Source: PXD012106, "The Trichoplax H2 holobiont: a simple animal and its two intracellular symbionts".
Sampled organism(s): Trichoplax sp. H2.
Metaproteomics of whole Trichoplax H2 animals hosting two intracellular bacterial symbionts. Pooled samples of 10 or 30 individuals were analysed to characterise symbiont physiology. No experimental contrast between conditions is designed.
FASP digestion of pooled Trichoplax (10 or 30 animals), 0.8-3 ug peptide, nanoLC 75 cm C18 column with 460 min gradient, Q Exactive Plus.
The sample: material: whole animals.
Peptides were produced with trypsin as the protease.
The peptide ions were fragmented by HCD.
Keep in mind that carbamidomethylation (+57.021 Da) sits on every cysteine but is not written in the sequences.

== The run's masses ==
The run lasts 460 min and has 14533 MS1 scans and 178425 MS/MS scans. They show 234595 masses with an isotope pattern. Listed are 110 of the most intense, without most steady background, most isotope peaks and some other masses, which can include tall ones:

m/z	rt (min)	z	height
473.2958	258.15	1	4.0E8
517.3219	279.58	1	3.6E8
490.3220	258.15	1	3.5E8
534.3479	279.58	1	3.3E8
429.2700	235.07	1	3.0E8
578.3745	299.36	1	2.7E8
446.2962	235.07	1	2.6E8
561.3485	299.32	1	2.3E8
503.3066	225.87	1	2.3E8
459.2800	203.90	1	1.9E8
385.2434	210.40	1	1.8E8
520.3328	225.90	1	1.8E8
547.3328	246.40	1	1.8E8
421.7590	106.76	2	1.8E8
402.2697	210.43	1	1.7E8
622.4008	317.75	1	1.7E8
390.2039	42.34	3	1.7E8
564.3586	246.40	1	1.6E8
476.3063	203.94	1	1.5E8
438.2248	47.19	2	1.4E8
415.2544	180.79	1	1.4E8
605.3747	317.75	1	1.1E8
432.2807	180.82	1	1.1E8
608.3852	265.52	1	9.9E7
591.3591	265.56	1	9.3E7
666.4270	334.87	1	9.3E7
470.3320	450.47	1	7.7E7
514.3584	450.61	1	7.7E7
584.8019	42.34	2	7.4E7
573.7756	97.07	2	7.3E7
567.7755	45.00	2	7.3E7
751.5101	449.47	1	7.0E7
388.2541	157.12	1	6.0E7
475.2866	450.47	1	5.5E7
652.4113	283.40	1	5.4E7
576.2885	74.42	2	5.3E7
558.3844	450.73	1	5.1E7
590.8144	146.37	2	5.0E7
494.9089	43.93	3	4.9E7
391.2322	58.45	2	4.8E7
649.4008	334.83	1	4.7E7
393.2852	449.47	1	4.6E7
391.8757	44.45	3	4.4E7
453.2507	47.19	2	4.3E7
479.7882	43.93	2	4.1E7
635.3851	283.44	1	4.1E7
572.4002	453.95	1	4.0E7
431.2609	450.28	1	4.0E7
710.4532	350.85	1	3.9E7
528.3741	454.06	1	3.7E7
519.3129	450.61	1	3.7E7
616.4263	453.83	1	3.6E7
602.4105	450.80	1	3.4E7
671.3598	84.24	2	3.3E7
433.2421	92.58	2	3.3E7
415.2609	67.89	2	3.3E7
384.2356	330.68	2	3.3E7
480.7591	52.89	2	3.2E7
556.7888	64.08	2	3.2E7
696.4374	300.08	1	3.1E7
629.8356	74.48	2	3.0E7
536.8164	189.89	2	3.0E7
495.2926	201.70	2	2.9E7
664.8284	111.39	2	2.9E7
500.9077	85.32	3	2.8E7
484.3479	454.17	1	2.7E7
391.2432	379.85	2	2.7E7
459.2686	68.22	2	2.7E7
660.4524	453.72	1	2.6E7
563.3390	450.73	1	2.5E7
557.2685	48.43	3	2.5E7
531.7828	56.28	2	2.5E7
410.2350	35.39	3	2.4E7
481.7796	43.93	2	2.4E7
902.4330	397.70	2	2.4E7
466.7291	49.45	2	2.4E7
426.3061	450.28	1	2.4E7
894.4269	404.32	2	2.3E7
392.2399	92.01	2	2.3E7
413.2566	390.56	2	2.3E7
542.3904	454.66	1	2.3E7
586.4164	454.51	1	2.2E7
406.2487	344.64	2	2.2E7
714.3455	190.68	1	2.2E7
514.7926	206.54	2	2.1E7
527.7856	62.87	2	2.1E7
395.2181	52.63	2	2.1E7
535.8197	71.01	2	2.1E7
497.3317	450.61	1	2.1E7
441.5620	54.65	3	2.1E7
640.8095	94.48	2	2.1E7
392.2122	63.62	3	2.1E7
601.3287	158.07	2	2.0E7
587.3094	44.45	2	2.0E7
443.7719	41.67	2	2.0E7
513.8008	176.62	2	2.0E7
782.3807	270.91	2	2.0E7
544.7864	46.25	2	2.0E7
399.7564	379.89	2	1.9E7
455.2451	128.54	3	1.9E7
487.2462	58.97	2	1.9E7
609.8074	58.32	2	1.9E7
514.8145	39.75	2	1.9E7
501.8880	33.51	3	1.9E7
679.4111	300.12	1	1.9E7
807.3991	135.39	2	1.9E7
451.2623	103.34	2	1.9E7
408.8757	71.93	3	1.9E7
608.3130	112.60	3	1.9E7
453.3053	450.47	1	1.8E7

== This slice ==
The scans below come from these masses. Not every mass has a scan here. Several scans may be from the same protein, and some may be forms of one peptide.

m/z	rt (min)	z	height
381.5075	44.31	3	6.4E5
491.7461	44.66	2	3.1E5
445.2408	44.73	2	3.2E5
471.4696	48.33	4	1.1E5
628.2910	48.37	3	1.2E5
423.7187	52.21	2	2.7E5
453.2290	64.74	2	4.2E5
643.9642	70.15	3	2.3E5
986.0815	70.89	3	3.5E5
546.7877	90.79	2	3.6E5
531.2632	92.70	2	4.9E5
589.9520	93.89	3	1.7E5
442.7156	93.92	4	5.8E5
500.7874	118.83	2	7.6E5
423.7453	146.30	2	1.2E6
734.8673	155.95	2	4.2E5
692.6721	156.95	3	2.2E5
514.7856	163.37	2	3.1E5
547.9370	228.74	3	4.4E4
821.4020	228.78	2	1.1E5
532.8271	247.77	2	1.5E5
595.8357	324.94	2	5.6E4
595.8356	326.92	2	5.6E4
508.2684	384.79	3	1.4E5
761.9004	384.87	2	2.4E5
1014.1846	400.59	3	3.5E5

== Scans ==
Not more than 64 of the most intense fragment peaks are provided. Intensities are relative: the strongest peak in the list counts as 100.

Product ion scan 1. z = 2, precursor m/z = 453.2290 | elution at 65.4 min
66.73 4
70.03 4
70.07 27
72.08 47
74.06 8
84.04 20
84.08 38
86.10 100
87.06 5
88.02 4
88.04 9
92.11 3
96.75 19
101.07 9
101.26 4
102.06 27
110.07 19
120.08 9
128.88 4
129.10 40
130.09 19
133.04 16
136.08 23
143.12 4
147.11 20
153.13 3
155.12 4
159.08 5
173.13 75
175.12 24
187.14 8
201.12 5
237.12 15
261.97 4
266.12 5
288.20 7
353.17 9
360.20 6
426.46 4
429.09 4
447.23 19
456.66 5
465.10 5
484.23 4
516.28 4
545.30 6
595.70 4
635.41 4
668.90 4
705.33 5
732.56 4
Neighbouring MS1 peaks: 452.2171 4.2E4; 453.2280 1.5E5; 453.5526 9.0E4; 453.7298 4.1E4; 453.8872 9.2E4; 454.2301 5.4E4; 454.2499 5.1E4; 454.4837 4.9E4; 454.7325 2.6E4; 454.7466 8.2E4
Peak annotations: 86.10 Imm-L/I; 173.13 a2; 102.06 Imm-E; 175.12 y1; 84.04 Imm-E-H2O; 133.04 Imm-C(cam); 101.07 Imm-Q; 353.17 y5(2+); 288.20 y2; 545.30 y4; 705.33 y5; 201.12 b2
Sequence: SLCQEIR - medium, 80%

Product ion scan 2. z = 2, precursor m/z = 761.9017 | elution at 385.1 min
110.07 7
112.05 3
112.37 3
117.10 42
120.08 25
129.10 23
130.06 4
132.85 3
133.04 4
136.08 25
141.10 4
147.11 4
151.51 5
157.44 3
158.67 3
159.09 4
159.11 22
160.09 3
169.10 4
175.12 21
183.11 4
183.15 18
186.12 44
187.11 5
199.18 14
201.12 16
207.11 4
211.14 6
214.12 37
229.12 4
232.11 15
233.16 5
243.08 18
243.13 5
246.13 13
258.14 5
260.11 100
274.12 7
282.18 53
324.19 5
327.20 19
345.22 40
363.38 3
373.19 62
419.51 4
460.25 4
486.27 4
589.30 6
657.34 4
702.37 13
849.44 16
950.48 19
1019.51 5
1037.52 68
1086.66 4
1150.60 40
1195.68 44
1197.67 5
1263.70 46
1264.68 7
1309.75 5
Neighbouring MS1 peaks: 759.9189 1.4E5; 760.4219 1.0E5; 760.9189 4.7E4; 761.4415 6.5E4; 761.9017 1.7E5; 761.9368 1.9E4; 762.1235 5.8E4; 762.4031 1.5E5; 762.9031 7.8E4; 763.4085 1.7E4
Peak annotations: 260.11 b2; 1037.52 y9; 373.19 b3; 1263.70 y11; 345.22 y3; 1150.60 y10; 120.08 Imm-F; 175.12 y1; 950.48 y8; 201.12 int. IS; 849.44 y7; 232.11 a2; 246.13 int. CL-CO; 702.37 y6; 274.12 int. CL; 589.30 y5; 1019.51 y9-H2O; 243.13 int. LE; 183.11 int. IS-H2O; 486.27 b4; 460.25 y4; 133.04 Imm-C(cam)
Sequence: VCLISTFLEDGIR - high, 99%

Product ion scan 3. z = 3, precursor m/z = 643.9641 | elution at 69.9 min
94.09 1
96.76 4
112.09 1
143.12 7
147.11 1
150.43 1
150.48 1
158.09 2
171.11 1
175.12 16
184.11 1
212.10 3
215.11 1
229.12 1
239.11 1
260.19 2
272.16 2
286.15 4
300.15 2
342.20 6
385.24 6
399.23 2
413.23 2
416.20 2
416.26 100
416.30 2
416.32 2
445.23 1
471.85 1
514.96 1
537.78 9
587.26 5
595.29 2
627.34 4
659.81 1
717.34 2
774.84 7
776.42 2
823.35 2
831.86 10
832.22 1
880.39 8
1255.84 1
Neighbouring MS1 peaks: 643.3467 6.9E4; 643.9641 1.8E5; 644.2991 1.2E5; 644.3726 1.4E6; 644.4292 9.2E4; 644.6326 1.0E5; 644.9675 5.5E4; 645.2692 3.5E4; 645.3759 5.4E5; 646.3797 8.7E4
Peak annotations: 175.12 y1; 831.86 y14(2+); 537.78 y9(2+); 880.39 y15(2+); 143.12 a2; 774.84 y13(2+); 587.26 y15(3+); 286.15 y2-H2O; 158.09 y1-NH3; 717.34 y12(2+); 595.29 y10(2+); 823.35 y14-NH3(2+); 171.11 b2; 112.09 Imm-R-NH3; 659.81 y11(2+)
Sequence: AVPNDDEDSVPRTETER - high, 99%

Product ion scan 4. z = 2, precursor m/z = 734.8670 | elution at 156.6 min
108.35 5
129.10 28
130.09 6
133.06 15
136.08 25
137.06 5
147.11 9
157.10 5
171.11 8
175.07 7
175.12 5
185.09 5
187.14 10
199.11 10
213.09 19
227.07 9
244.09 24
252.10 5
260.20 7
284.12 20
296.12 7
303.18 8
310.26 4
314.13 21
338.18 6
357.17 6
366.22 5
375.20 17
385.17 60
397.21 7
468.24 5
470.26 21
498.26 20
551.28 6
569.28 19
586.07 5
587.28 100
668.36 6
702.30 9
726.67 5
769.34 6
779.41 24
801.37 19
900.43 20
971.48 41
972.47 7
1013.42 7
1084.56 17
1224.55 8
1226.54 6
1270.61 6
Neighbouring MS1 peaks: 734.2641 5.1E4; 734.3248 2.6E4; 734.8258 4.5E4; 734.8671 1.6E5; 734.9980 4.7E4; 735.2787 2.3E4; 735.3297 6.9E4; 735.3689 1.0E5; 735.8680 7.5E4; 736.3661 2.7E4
Peak annotations: 587.28 y5; 385.17 b4; 971.48 y9; 129.10 y1-H2O; 314.13 b3; 470.26 a5; 900.43 y8; 284.12 int. PDA; 498.26 b5; 801.37 y7; 569.28 b6; 213.09 int. PD; 375.20 y3; 1084.56 y10; 199.11 b2; 147.11 y1; 702.30 y6; 171.11 a2; 397.21 int. PDAI; 296.12 b3-H2O; 668.36 b7; 130.09 y1-NH3; 1270.61 y12; 357.17 a4; 551.28 b6-H2O; 468.24 int. PDAIA; 185.09 int. PD-CO
Sequence: TPDAIAVVDPDNNK - high, 99%

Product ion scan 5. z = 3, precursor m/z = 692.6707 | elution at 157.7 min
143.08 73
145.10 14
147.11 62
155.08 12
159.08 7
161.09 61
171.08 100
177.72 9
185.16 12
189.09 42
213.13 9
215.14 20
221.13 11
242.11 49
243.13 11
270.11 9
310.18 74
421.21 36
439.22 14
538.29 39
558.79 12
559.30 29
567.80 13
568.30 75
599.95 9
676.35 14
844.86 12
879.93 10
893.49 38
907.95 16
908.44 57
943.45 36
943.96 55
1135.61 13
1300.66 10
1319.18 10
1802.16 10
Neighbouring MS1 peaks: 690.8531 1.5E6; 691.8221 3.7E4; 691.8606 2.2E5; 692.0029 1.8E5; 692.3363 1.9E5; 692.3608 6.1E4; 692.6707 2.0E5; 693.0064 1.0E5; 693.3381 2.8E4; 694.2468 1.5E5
Peak annotations: none
Sequence: none found

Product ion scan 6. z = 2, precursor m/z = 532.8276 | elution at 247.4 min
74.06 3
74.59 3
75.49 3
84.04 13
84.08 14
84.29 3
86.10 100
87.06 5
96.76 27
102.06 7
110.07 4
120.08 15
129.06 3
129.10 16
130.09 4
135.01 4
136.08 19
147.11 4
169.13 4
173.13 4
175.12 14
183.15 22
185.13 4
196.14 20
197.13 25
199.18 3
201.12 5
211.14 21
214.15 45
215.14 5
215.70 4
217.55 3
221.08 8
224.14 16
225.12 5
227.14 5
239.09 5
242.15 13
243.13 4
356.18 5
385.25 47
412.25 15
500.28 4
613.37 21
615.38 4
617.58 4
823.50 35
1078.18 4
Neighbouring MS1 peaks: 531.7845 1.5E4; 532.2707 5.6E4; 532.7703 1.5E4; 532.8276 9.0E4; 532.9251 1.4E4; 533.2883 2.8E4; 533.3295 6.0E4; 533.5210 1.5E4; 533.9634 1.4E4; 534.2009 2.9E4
Peak annotations: 86.10 Imm-L/I; 385.25 y3; 214.15 a2; 823.50 y7; 183.15 int. LP-CO; 211.14 int. LP; 613.37 y5; 224.14 b2-H2O; 412.25 y7(2+); 175.12 y1; 242.15 b2; 84.04 Imm-Q-NH3; 225.12 b2-NH3; 500.28 y4
Sequence: QLPLIDPLR - high, 99%

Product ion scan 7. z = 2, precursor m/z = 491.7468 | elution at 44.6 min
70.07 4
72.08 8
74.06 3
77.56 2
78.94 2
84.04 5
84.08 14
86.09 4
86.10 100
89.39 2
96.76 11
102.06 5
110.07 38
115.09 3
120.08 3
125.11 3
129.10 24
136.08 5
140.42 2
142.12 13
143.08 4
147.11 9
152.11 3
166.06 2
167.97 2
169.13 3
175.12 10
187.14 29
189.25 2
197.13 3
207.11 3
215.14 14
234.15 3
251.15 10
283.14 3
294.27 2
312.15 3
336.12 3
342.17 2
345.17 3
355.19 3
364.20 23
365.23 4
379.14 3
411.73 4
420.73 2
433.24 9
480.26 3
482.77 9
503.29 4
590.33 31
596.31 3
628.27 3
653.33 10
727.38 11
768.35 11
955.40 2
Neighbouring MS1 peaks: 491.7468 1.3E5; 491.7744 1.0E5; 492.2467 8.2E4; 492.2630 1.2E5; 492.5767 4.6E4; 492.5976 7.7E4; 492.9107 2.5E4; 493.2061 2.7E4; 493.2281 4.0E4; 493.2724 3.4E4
Peak annotations: 86.10 Imm-L/I; 187.14 a2; 129.10 y1-H2O; 84.08 Imm-K-NH3; 215.14 b2; 768.35 y7; 653.33 y6; 147.11 y1; 433.24 y4; 136.08 Imm-Y; 84.04 Imm-Q-NH3; 234.15 y2; 345.17 y3-NH3; 74.06 Imm-T; 197.13 b2-H2O; 596.31 y5; 312.15 b3-H2O; 336.12 int. DGY
Sequence: LTDGYAQSK - high, 99%

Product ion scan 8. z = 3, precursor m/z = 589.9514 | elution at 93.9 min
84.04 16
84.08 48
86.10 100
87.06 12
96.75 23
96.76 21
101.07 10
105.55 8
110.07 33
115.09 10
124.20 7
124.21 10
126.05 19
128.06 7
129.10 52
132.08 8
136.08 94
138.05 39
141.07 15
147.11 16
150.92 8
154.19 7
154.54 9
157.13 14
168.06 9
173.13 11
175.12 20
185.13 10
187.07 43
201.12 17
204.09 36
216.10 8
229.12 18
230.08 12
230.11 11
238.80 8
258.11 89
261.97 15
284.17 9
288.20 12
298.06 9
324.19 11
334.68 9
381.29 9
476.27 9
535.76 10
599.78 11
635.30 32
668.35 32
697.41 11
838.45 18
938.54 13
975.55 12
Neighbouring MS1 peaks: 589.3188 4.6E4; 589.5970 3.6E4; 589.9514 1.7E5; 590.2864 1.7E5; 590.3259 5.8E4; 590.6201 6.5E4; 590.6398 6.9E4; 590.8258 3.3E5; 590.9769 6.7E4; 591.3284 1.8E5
Peak annotations: 86.10 Imm-L/I; 258.11 b3; 129.10 y1-H2O; 84.08 Imm-K-NH3; 187.07 b2; 110.07 Imm-H; 635.30 y12(2+); 84.04 Imm-E-H2O; 147.11 y1; 599.78 y11(2+); 230.11 a3; 535.76 y9(2+); 101.07 Imm-Q; 284.17 y2; 216.10 int. GAS
Sequence: ADALQAGASQFEHSAHK - fairly high, 90%

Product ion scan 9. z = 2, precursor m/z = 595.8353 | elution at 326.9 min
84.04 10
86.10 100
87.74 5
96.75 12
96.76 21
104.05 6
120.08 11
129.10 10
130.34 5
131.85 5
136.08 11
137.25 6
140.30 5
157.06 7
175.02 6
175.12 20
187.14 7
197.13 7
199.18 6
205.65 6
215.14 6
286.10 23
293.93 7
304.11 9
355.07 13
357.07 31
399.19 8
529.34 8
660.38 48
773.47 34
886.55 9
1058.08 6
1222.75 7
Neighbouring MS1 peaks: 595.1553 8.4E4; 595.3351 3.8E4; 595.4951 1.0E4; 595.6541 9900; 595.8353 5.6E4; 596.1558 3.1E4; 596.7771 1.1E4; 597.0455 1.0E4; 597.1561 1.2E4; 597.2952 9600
Peak annotations: none
Sequence: unassigned

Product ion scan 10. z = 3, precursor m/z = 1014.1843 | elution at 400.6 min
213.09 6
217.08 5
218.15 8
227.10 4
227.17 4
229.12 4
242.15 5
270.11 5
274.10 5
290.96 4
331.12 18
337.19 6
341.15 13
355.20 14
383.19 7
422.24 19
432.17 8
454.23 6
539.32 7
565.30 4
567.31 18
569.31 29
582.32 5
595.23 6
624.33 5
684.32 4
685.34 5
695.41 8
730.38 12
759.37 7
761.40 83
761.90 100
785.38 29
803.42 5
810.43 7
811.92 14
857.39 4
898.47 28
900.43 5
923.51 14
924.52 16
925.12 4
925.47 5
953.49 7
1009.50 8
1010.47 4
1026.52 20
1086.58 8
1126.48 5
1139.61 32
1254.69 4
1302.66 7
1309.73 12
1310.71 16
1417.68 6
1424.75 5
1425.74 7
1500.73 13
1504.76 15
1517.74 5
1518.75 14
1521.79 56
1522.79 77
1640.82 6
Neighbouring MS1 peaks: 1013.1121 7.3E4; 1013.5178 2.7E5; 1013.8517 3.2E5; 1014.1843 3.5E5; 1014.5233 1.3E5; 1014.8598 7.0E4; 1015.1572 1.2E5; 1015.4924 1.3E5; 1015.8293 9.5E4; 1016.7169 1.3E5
Peak annotations: 761.90 y14(2+) 13C; 761.40 y14(2+); 1522.79 y14 13C; 1521.79 y14; 1139.61 y10; 569.31 y5; 785.38 y7; 898.47 y8; 1026.52 y9; 422.24 y4; 331.12 int. TDN; 567.31 int. PENLL; 924.52 b8 13C; 1504.76 y14-NH3; 811.92 y15(2+); 1518.75 b13 13C; 923.51 b8; 355.20 int. KPE; 1500.73 b13-NH3; 341.15 int. PEN; 1309.73 y12; 218.15 y2; 432.17 int. TDNT; 1009.50 y9-NH3; 1086.58 b9; 759.37 b13(2+); 383.19 int. PN(deam)GI; 1302.66 b11; 810.43 b7; 337.19 int. KPE-H2O; 213.09 int. PN(deam); 454.23 int. PENL; 1517.74 b13; 1424.75 y13; 270.11 int. PN(deam)G; 803.42 y15-NH3(2+); 242.15 int. LQ; 217.08 int. TD; 624.33 int. PN(deam)GILQ; 227.17 int. LL; 684.32 y6; 229.12 b2; 565.30 b5-H2O; 227.10 int. PE
Sequence: DLKPENLLYTDNTPN(deam)GILQLTDFGFAK with an M+2 precursor - fairly high, 90%

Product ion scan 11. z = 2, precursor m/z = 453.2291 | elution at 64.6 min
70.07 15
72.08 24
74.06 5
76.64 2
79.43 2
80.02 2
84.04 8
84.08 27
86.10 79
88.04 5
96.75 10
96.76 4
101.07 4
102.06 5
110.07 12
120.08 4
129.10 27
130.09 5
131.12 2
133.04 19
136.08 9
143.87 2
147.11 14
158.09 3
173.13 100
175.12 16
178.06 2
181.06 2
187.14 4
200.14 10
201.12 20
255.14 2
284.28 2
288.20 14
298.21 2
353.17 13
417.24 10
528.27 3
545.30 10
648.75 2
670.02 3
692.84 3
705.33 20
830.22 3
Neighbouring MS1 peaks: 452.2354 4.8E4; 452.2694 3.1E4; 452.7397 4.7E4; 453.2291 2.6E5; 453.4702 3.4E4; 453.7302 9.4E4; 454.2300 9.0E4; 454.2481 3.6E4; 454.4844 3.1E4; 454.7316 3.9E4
Peak annotations: 173.13 a2; 86.10 Imm-L/I; 201.12 b2; 705.33 y5; 133.04 Imm-C(cam); 175.12 y1; 288.20 y2; 353.17 y5(2+); 417.24 y3; 545.30 y4; 84.04 Imm-E-H2O; 102.06 Imm-E; 101.07 Imm-Q; 528.27 y4-NH3; 158.09 y1-NH3
Sequence: SLCQEIR - high, 99%

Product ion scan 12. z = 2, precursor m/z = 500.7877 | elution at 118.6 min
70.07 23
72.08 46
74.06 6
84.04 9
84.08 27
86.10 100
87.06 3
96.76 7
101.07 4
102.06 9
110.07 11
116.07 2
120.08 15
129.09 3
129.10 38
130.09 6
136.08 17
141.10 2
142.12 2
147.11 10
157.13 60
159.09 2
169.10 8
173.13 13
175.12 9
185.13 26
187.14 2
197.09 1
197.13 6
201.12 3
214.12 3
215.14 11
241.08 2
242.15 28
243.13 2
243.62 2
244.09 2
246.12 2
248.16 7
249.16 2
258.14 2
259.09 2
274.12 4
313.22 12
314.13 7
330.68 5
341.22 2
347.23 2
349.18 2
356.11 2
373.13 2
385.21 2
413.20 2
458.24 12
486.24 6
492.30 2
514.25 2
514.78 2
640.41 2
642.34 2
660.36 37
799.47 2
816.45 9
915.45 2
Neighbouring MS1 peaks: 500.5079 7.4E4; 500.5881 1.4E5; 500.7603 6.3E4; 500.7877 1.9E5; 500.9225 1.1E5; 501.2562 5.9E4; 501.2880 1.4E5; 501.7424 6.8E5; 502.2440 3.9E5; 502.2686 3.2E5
Peak annotations: 86.10 Imm-L/I; 157.13 a2; 72.08 Imm-V; 129.10 y1-H2O; 660.36 y6; 242.15 b3; 84.08 Imm-K-NH3; 185.13 b2; 70.07 Imm-P; 173.13 int. VT-CO; 313.22 a4; 147.11 y1; 816.45 y8; 314.13 int. PTD; 248.16 y2; 197.13 int. VP; 74.06 Imm-T; 130.09 y1-NH3; 330.68 y6(2+); 201.12 int. VT; 413.20 int. VPTD; 514.25 int. PTDVT; 341.22 b4; 642.34 y6-H2O; 347.23 y3
Sequence: AIGVPTDVTK - high, 99%

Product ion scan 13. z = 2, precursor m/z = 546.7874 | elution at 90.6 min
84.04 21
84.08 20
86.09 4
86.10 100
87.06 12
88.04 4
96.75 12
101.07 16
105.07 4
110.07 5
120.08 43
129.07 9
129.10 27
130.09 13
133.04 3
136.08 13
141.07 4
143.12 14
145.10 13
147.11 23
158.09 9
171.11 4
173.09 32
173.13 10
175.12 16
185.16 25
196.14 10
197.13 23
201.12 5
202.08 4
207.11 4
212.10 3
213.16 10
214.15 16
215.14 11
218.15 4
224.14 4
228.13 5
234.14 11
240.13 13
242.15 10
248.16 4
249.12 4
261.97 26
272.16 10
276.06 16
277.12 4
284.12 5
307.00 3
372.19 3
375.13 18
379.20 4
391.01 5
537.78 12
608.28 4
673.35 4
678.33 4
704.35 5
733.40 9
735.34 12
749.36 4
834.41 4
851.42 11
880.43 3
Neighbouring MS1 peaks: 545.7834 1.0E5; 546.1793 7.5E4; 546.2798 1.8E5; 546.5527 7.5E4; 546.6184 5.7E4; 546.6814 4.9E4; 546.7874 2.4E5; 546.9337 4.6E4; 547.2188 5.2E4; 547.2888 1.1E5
Peak annotations: 86.10 Imm-L/I; 120.08 Imm-F; 129.10 y1-H2O; 147.11 y1; 84.04 Imm-E-H2O; 84.08 Imm-K-NH3; 101.07 a1; 214.15 a2; 130.09 y1-NH3; 87.06 Imm-N; 537.78 prec-H2O(2+); 234.14 y2; 851.42 y7; 242.15 b2; 704.35 y6; 834.41 y7-NH3; 224.14 b2-H2O; 372.19 b3-NH3
Sequence: QLFEQNVSK - fairly high, 95%

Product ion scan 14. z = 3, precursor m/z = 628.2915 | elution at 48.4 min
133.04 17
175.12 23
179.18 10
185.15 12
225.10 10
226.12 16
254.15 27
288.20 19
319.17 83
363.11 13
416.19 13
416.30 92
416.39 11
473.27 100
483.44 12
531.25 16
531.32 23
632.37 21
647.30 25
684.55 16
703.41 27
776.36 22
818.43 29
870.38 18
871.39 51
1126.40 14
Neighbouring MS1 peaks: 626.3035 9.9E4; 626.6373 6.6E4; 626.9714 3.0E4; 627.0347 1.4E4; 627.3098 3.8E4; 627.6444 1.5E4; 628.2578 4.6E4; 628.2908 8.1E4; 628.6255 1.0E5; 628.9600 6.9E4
Peak annotations: 416.30 y3; 818.43 y7; 703.41 y6; 531.32 y4; 776.36 b7; 632.37 y5; 133.04 Imm-C(cam)
Sequence: KPSNYGECEDATDIRK - fairly high, 90%

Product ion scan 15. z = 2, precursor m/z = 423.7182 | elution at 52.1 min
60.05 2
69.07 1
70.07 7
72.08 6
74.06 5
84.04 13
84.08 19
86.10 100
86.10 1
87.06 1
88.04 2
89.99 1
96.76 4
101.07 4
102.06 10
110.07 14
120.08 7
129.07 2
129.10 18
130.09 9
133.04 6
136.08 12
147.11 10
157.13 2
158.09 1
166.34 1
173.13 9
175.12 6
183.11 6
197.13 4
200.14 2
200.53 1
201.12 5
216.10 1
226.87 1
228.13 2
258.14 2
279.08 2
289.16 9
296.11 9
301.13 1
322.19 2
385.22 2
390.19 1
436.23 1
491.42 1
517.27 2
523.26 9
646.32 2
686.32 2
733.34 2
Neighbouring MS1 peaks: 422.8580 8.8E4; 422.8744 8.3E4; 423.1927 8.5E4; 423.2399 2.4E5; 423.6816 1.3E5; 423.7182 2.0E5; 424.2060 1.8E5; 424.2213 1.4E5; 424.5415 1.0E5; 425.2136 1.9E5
Peak annotations: 86.10 Imm-L/I; 84.04 Imm-E-H2O; 102.06 Imm-E; 173.13 a2; 289.16 y2; 175.12 y1; 183.11 b2-H2O; 201.12 b2; 733.34 y6; 517.27 y4; 646.32 y5; 60.05 Imm-S; 88.04 Imm-D; 158.09 y1-NH3; 87.06 Imm-N
Sequence: LSELDNR - medium, 75%

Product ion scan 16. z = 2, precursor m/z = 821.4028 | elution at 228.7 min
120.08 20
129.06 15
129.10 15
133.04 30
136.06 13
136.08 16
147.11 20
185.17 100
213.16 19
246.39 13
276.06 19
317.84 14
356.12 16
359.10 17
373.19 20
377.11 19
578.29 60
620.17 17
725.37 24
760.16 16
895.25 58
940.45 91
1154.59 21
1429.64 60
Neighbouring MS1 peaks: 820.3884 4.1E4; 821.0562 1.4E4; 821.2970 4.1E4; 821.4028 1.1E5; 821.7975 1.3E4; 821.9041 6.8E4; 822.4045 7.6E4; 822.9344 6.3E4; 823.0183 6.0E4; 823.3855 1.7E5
Peak annotations: 185.17 a2; 940.45 y8; 1429.64 y12; 578.29 y5; 133.04 Imm-C(cam); 725.37 y6; 1154.59 y10; 120.08 Imm-F; 147.11 y1; 373.19 b3; 213.16 b2; 377.11 int. CDT; 276.06 int. CD; 359.10 int. CDT-H2O; 129.10 y1-H2O
Sequence: LVCDTLSQFGCTLK - high, 99%

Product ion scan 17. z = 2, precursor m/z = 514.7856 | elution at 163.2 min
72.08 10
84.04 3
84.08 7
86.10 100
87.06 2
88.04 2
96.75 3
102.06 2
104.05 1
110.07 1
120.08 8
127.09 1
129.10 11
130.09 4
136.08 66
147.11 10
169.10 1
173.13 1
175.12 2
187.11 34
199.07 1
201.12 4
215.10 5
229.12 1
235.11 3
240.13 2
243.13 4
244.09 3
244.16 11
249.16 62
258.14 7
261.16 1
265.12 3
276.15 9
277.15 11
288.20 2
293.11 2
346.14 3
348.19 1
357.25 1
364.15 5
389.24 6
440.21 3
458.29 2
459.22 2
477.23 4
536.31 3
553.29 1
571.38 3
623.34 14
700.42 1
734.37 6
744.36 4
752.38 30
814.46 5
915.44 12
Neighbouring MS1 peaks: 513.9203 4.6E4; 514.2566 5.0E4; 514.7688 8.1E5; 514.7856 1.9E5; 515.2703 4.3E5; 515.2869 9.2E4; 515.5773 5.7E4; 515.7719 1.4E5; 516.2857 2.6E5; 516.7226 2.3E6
Peak annotations: 86.10 Imm-L/I; 187.11 a2; 244.16 y2; 129.10 y1-H2O; 147.11 y1; 72.08 Imm-V; 84.08 Imm-K-NH3; 215.10 b2; 814.46 y7; 130.09 y1-NH3; 84.04 Imm-E-H2O; 571.38 y5; 88.04 a1; 87.06 Imm-N; 458.29 y4; 102.06 Imm-E; 357.25 y3; 700.42 y6
Sequence: DVNELTLPK - high, 99%
Another precursor seems to contribute: LYESFLEK, charge 2, m/z 514.77; its peaks: 276.15 y2; 277.15 b2; 389.24 y3; 536.31 y4; 623.34 y5; 752.38 y6; 915.44 y7

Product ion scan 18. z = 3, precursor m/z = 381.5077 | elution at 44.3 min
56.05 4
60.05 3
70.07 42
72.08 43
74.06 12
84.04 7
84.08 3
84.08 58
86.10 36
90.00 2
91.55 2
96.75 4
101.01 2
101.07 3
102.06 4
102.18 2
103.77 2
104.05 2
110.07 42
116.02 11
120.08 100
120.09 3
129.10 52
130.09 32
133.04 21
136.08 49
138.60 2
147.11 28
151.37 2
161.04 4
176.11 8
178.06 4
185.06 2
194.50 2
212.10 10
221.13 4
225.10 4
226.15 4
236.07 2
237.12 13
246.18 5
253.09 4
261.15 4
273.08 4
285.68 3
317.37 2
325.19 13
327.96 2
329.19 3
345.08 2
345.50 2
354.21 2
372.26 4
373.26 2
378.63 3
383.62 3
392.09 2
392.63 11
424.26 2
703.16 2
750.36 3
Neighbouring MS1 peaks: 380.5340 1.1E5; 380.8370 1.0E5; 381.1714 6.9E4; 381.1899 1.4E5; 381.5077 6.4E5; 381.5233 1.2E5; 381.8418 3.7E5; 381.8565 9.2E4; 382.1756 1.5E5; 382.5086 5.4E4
Peak annotations: 84.08 Imm-K-NH3; 129.10 y1-H2O; 72.08 Imm-V; 70.07 Imm-P; 110.07 Imm-H; 86.10 Imm-L/I; 130.09 y1-NH3; 147.11 y1; 133.04 a1; 325.19 int. PNI; 74.06 y1(2+); 392.63 b6(2+); 246.18 y2; 285.68 y5(2+); 383.62 b6-H2O(2+); 354.21 y6(2+); 424.26 int. PNIV
Sequence: CCDHPNIVK - high, 98%

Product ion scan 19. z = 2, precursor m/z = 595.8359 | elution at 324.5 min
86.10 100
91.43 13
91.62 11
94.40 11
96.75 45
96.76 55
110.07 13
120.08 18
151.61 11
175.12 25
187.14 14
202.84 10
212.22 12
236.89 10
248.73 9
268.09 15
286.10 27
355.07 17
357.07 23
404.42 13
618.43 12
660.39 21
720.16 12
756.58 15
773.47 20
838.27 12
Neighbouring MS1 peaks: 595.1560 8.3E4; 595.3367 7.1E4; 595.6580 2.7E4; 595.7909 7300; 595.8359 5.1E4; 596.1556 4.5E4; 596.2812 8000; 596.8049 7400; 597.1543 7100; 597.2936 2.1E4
Peak annotations: 86.10 Imm-L/I; 175.12 y1; 660.39 b5; 773.47 b6; 120.08 Imm-F
Sequence: RKDFLLDQR - low, 45%

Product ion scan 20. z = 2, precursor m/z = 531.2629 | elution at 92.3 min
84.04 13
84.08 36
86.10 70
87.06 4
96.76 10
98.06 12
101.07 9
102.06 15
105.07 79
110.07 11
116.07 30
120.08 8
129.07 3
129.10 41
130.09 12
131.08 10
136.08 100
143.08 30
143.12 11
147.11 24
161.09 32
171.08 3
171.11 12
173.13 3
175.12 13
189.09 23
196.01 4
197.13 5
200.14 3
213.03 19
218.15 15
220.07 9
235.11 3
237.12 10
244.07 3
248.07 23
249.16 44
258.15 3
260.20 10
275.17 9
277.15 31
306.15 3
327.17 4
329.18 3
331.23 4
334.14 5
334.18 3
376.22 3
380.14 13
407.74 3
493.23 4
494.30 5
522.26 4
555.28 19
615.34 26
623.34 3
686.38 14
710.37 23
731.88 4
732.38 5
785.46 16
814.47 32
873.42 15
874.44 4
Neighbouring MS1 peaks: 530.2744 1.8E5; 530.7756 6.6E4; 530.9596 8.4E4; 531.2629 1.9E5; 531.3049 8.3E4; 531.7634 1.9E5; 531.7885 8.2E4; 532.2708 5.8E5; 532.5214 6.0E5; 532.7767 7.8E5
Peak annotations: 136.08 Imm-Y; 86.10 Imm-L/I; 129.10 y1-H2O; 84.08 Imm-K-NH3; 161.09 a2; 147.11 y1; 189.09 b2; 710.37 y6; 102.06 Imm-E; 218.15 y2; 84.04 Imm-E-H2O; 380.14 int. YSE; 130.09 y1-NH3; 494.30 y4; 334.14 b3-H2O; 522.26 prec-H2O(2+); 331.23 y3; 493.23 int. SEYI; 200.14 y2-H2O; 171.08 b2-H2O; 623.34 y5
Sequence: STYSEYIAK - high, 99%

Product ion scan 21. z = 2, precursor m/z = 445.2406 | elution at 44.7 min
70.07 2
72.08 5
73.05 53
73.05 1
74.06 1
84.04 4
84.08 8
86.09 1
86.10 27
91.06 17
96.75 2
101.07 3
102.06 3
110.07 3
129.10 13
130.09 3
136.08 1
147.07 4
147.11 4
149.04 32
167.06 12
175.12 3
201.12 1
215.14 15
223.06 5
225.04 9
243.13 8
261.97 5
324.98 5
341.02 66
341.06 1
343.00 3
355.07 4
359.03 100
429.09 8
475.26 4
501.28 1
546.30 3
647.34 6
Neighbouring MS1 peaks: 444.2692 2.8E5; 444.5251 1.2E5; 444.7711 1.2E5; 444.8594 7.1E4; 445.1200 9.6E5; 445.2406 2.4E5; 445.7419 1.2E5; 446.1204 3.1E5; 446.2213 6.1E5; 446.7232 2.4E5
Peak annotations: 86.10 Imm-L/I; 215.14 a2; 243.13 b2; 647.34 y7; 72.08 Imm-V; 84.04 Imm-E-H2O; 475.26 y5; 546.30 y6; 175.12 y1; 102.06 Imm-E; 74.06 Imm-T
Sequence: LETAGSGVR - high, 99%

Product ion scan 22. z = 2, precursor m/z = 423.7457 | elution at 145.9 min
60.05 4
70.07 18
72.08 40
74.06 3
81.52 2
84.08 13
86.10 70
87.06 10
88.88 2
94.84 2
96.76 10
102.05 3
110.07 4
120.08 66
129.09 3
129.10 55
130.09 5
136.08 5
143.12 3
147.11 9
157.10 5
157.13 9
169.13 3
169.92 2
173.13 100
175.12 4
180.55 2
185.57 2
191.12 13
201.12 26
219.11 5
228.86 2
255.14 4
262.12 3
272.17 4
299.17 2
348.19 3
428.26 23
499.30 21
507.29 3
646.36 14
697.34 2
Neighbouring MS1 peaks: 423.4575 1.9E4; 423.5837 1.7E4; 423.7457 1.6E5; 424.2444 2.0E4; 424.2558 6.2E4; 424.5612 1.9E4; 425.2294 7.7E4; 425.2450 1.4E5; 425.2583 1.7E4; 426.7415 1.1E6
Peak annotations: 173.13 a2; 86.10 Imm-L/I; 120.08 Imm-F; 129.10 int. GV-CO; 72.08 Imm-V; 201.12 b2; 428.26 y4; 499.30 y5; 70.07 Imm-P; 646.36 y6; 191.12 int. FA-CO; 219.11 int. FA; 157.10 int. GV; 255.14 y2-NH3; 272.17 y2; 175.12 y1; 60.05 a1; 348.19 b3
Sequence: SIFAGVPR - high, 98%

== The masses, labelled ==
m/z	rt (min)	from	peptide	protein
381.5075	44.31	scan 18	CCDHPNIVK	non-specific serine/threonine protein kinase (B3RWN3)
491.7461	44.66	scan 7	LTDGYAQSK	Fatty acid synthase (B3RY39)
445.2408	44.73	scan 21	LETAGSGVR	Fatty acid synthase (B3RY39)
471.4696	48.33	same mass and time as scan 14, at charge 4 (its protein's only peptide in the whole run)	KPSNYGECEDATDIRK	DOMON domain-containing protein (B3RXQ1) (rests on one peptide)
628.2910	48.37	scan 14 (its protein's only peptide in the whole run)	KPSNYGECEDATDIRK	DOMON domain-containing protein (B3RXQ1) (rests on one peptide)
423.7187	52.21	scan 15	LSELDNR (uncertain)	Vamp (B3RZP5), if the peptide is right
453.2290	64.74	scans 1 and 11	SLCQEIR	Fatty acid synthase (B3RY39)
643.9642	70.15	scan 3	AVPNDDEDSVPRTETER	Fatty acid synthase (B3RY39)
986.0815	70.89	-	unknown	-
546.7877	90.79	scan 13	QLFEQNVSK	E2 NEDD8-conjugating enzyme (B3SBJ0)
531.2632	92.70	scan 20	STYSEYIAK	Surfeit locus protein 4 (B3RPE1)
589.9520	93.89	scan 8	ADALQAGASQFEHSAHK	Vamp (B3RZP5)
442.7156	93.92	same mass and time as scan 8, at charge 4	ADALQAGASQFEHSAHK	Vamp (B3RZP5)
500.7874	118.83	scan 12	AIGVPTDVTK	Fatty acid synthase (B3RY39)
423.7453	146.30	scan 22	SIFAGVPR	Surfeit locus protein 4 (B3RPE1)
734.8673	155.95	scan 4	TPDAIAVVDPDNNK	Fatty acid synthase (B3RY39)
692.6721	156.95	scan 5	unknown	-
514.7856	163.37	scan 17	DVNELTLPK	E2 NEDD8-conjugating enzyme (B3SBJ0)
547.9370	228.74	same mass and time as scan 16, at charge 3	LVCDTLSQFGCTLK	Fatty acid synthase (B3RY39)
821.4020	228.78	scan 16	LVCDTLSQFGCTLK	Fatty acid synthase (B3RY39)
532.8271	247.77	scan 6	QLPLIDPLR	Fatty acid synthase (B3RY39)
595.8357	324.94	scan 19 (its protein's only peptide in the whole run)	RKDFLLDQR (only a guess)	Uncharacterized protein (B3SB97), if the peptide is right (rests on one peptide)
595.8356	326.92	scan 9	unknown	-
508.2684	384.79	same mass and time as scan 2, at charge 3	VCLISTFLEDGIR	Surfeit locus protein 4 (B3RPE1)
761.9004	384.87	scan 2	VCLISTFLEDGIR	Surfeit locus protein 4 (B3RPE1)
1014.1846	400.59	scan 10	DLKPENLLYTDNTPN(deam)GILQLTDFGFAK with an M+2 precursor	non-specific serine/threonine protein kinase (B3RWN3)

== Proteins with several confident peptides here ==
- Scans 2, 20 and 22: 3 peptides of Surfeit locus protein 4 (TRIADDRAFT_20615, B3RPE1, Trichoplax adhaerens). These scans cover residues 7-15, 37-49 and 146-153 of its 275 residues.
- Scans 3, 4, 6, 7, 11, 12, 16 and 21: 8 peptides of Fatty acid synthase (TRIADDRAFT_25485, B3RY39, Trichoplax adhaerens). These scans cover residues 20-33, 508-533, 779-787, 886-899, 1010-1016, 1022-1031 and 1136-1144 of its 1212 residues. Scan 1 may belong here too.
- Scans 10 and 18: 2 peptides of non-specific serine/threonine protein kinase (TRIADDRAFT_56817, B3RWN3, Trichoplax adhaerens). These scans cover residues 69-77 and 144-170 of its 353 residues.
- Scans 13 and 17: 2 peptides of E2 NEDD8-conjugating enzyme (TRIADDRAFT_32811, B3SBJ0, Trichoplax adhaerens). These scans cover residues 36-44 and 142-150 of its 168 residues.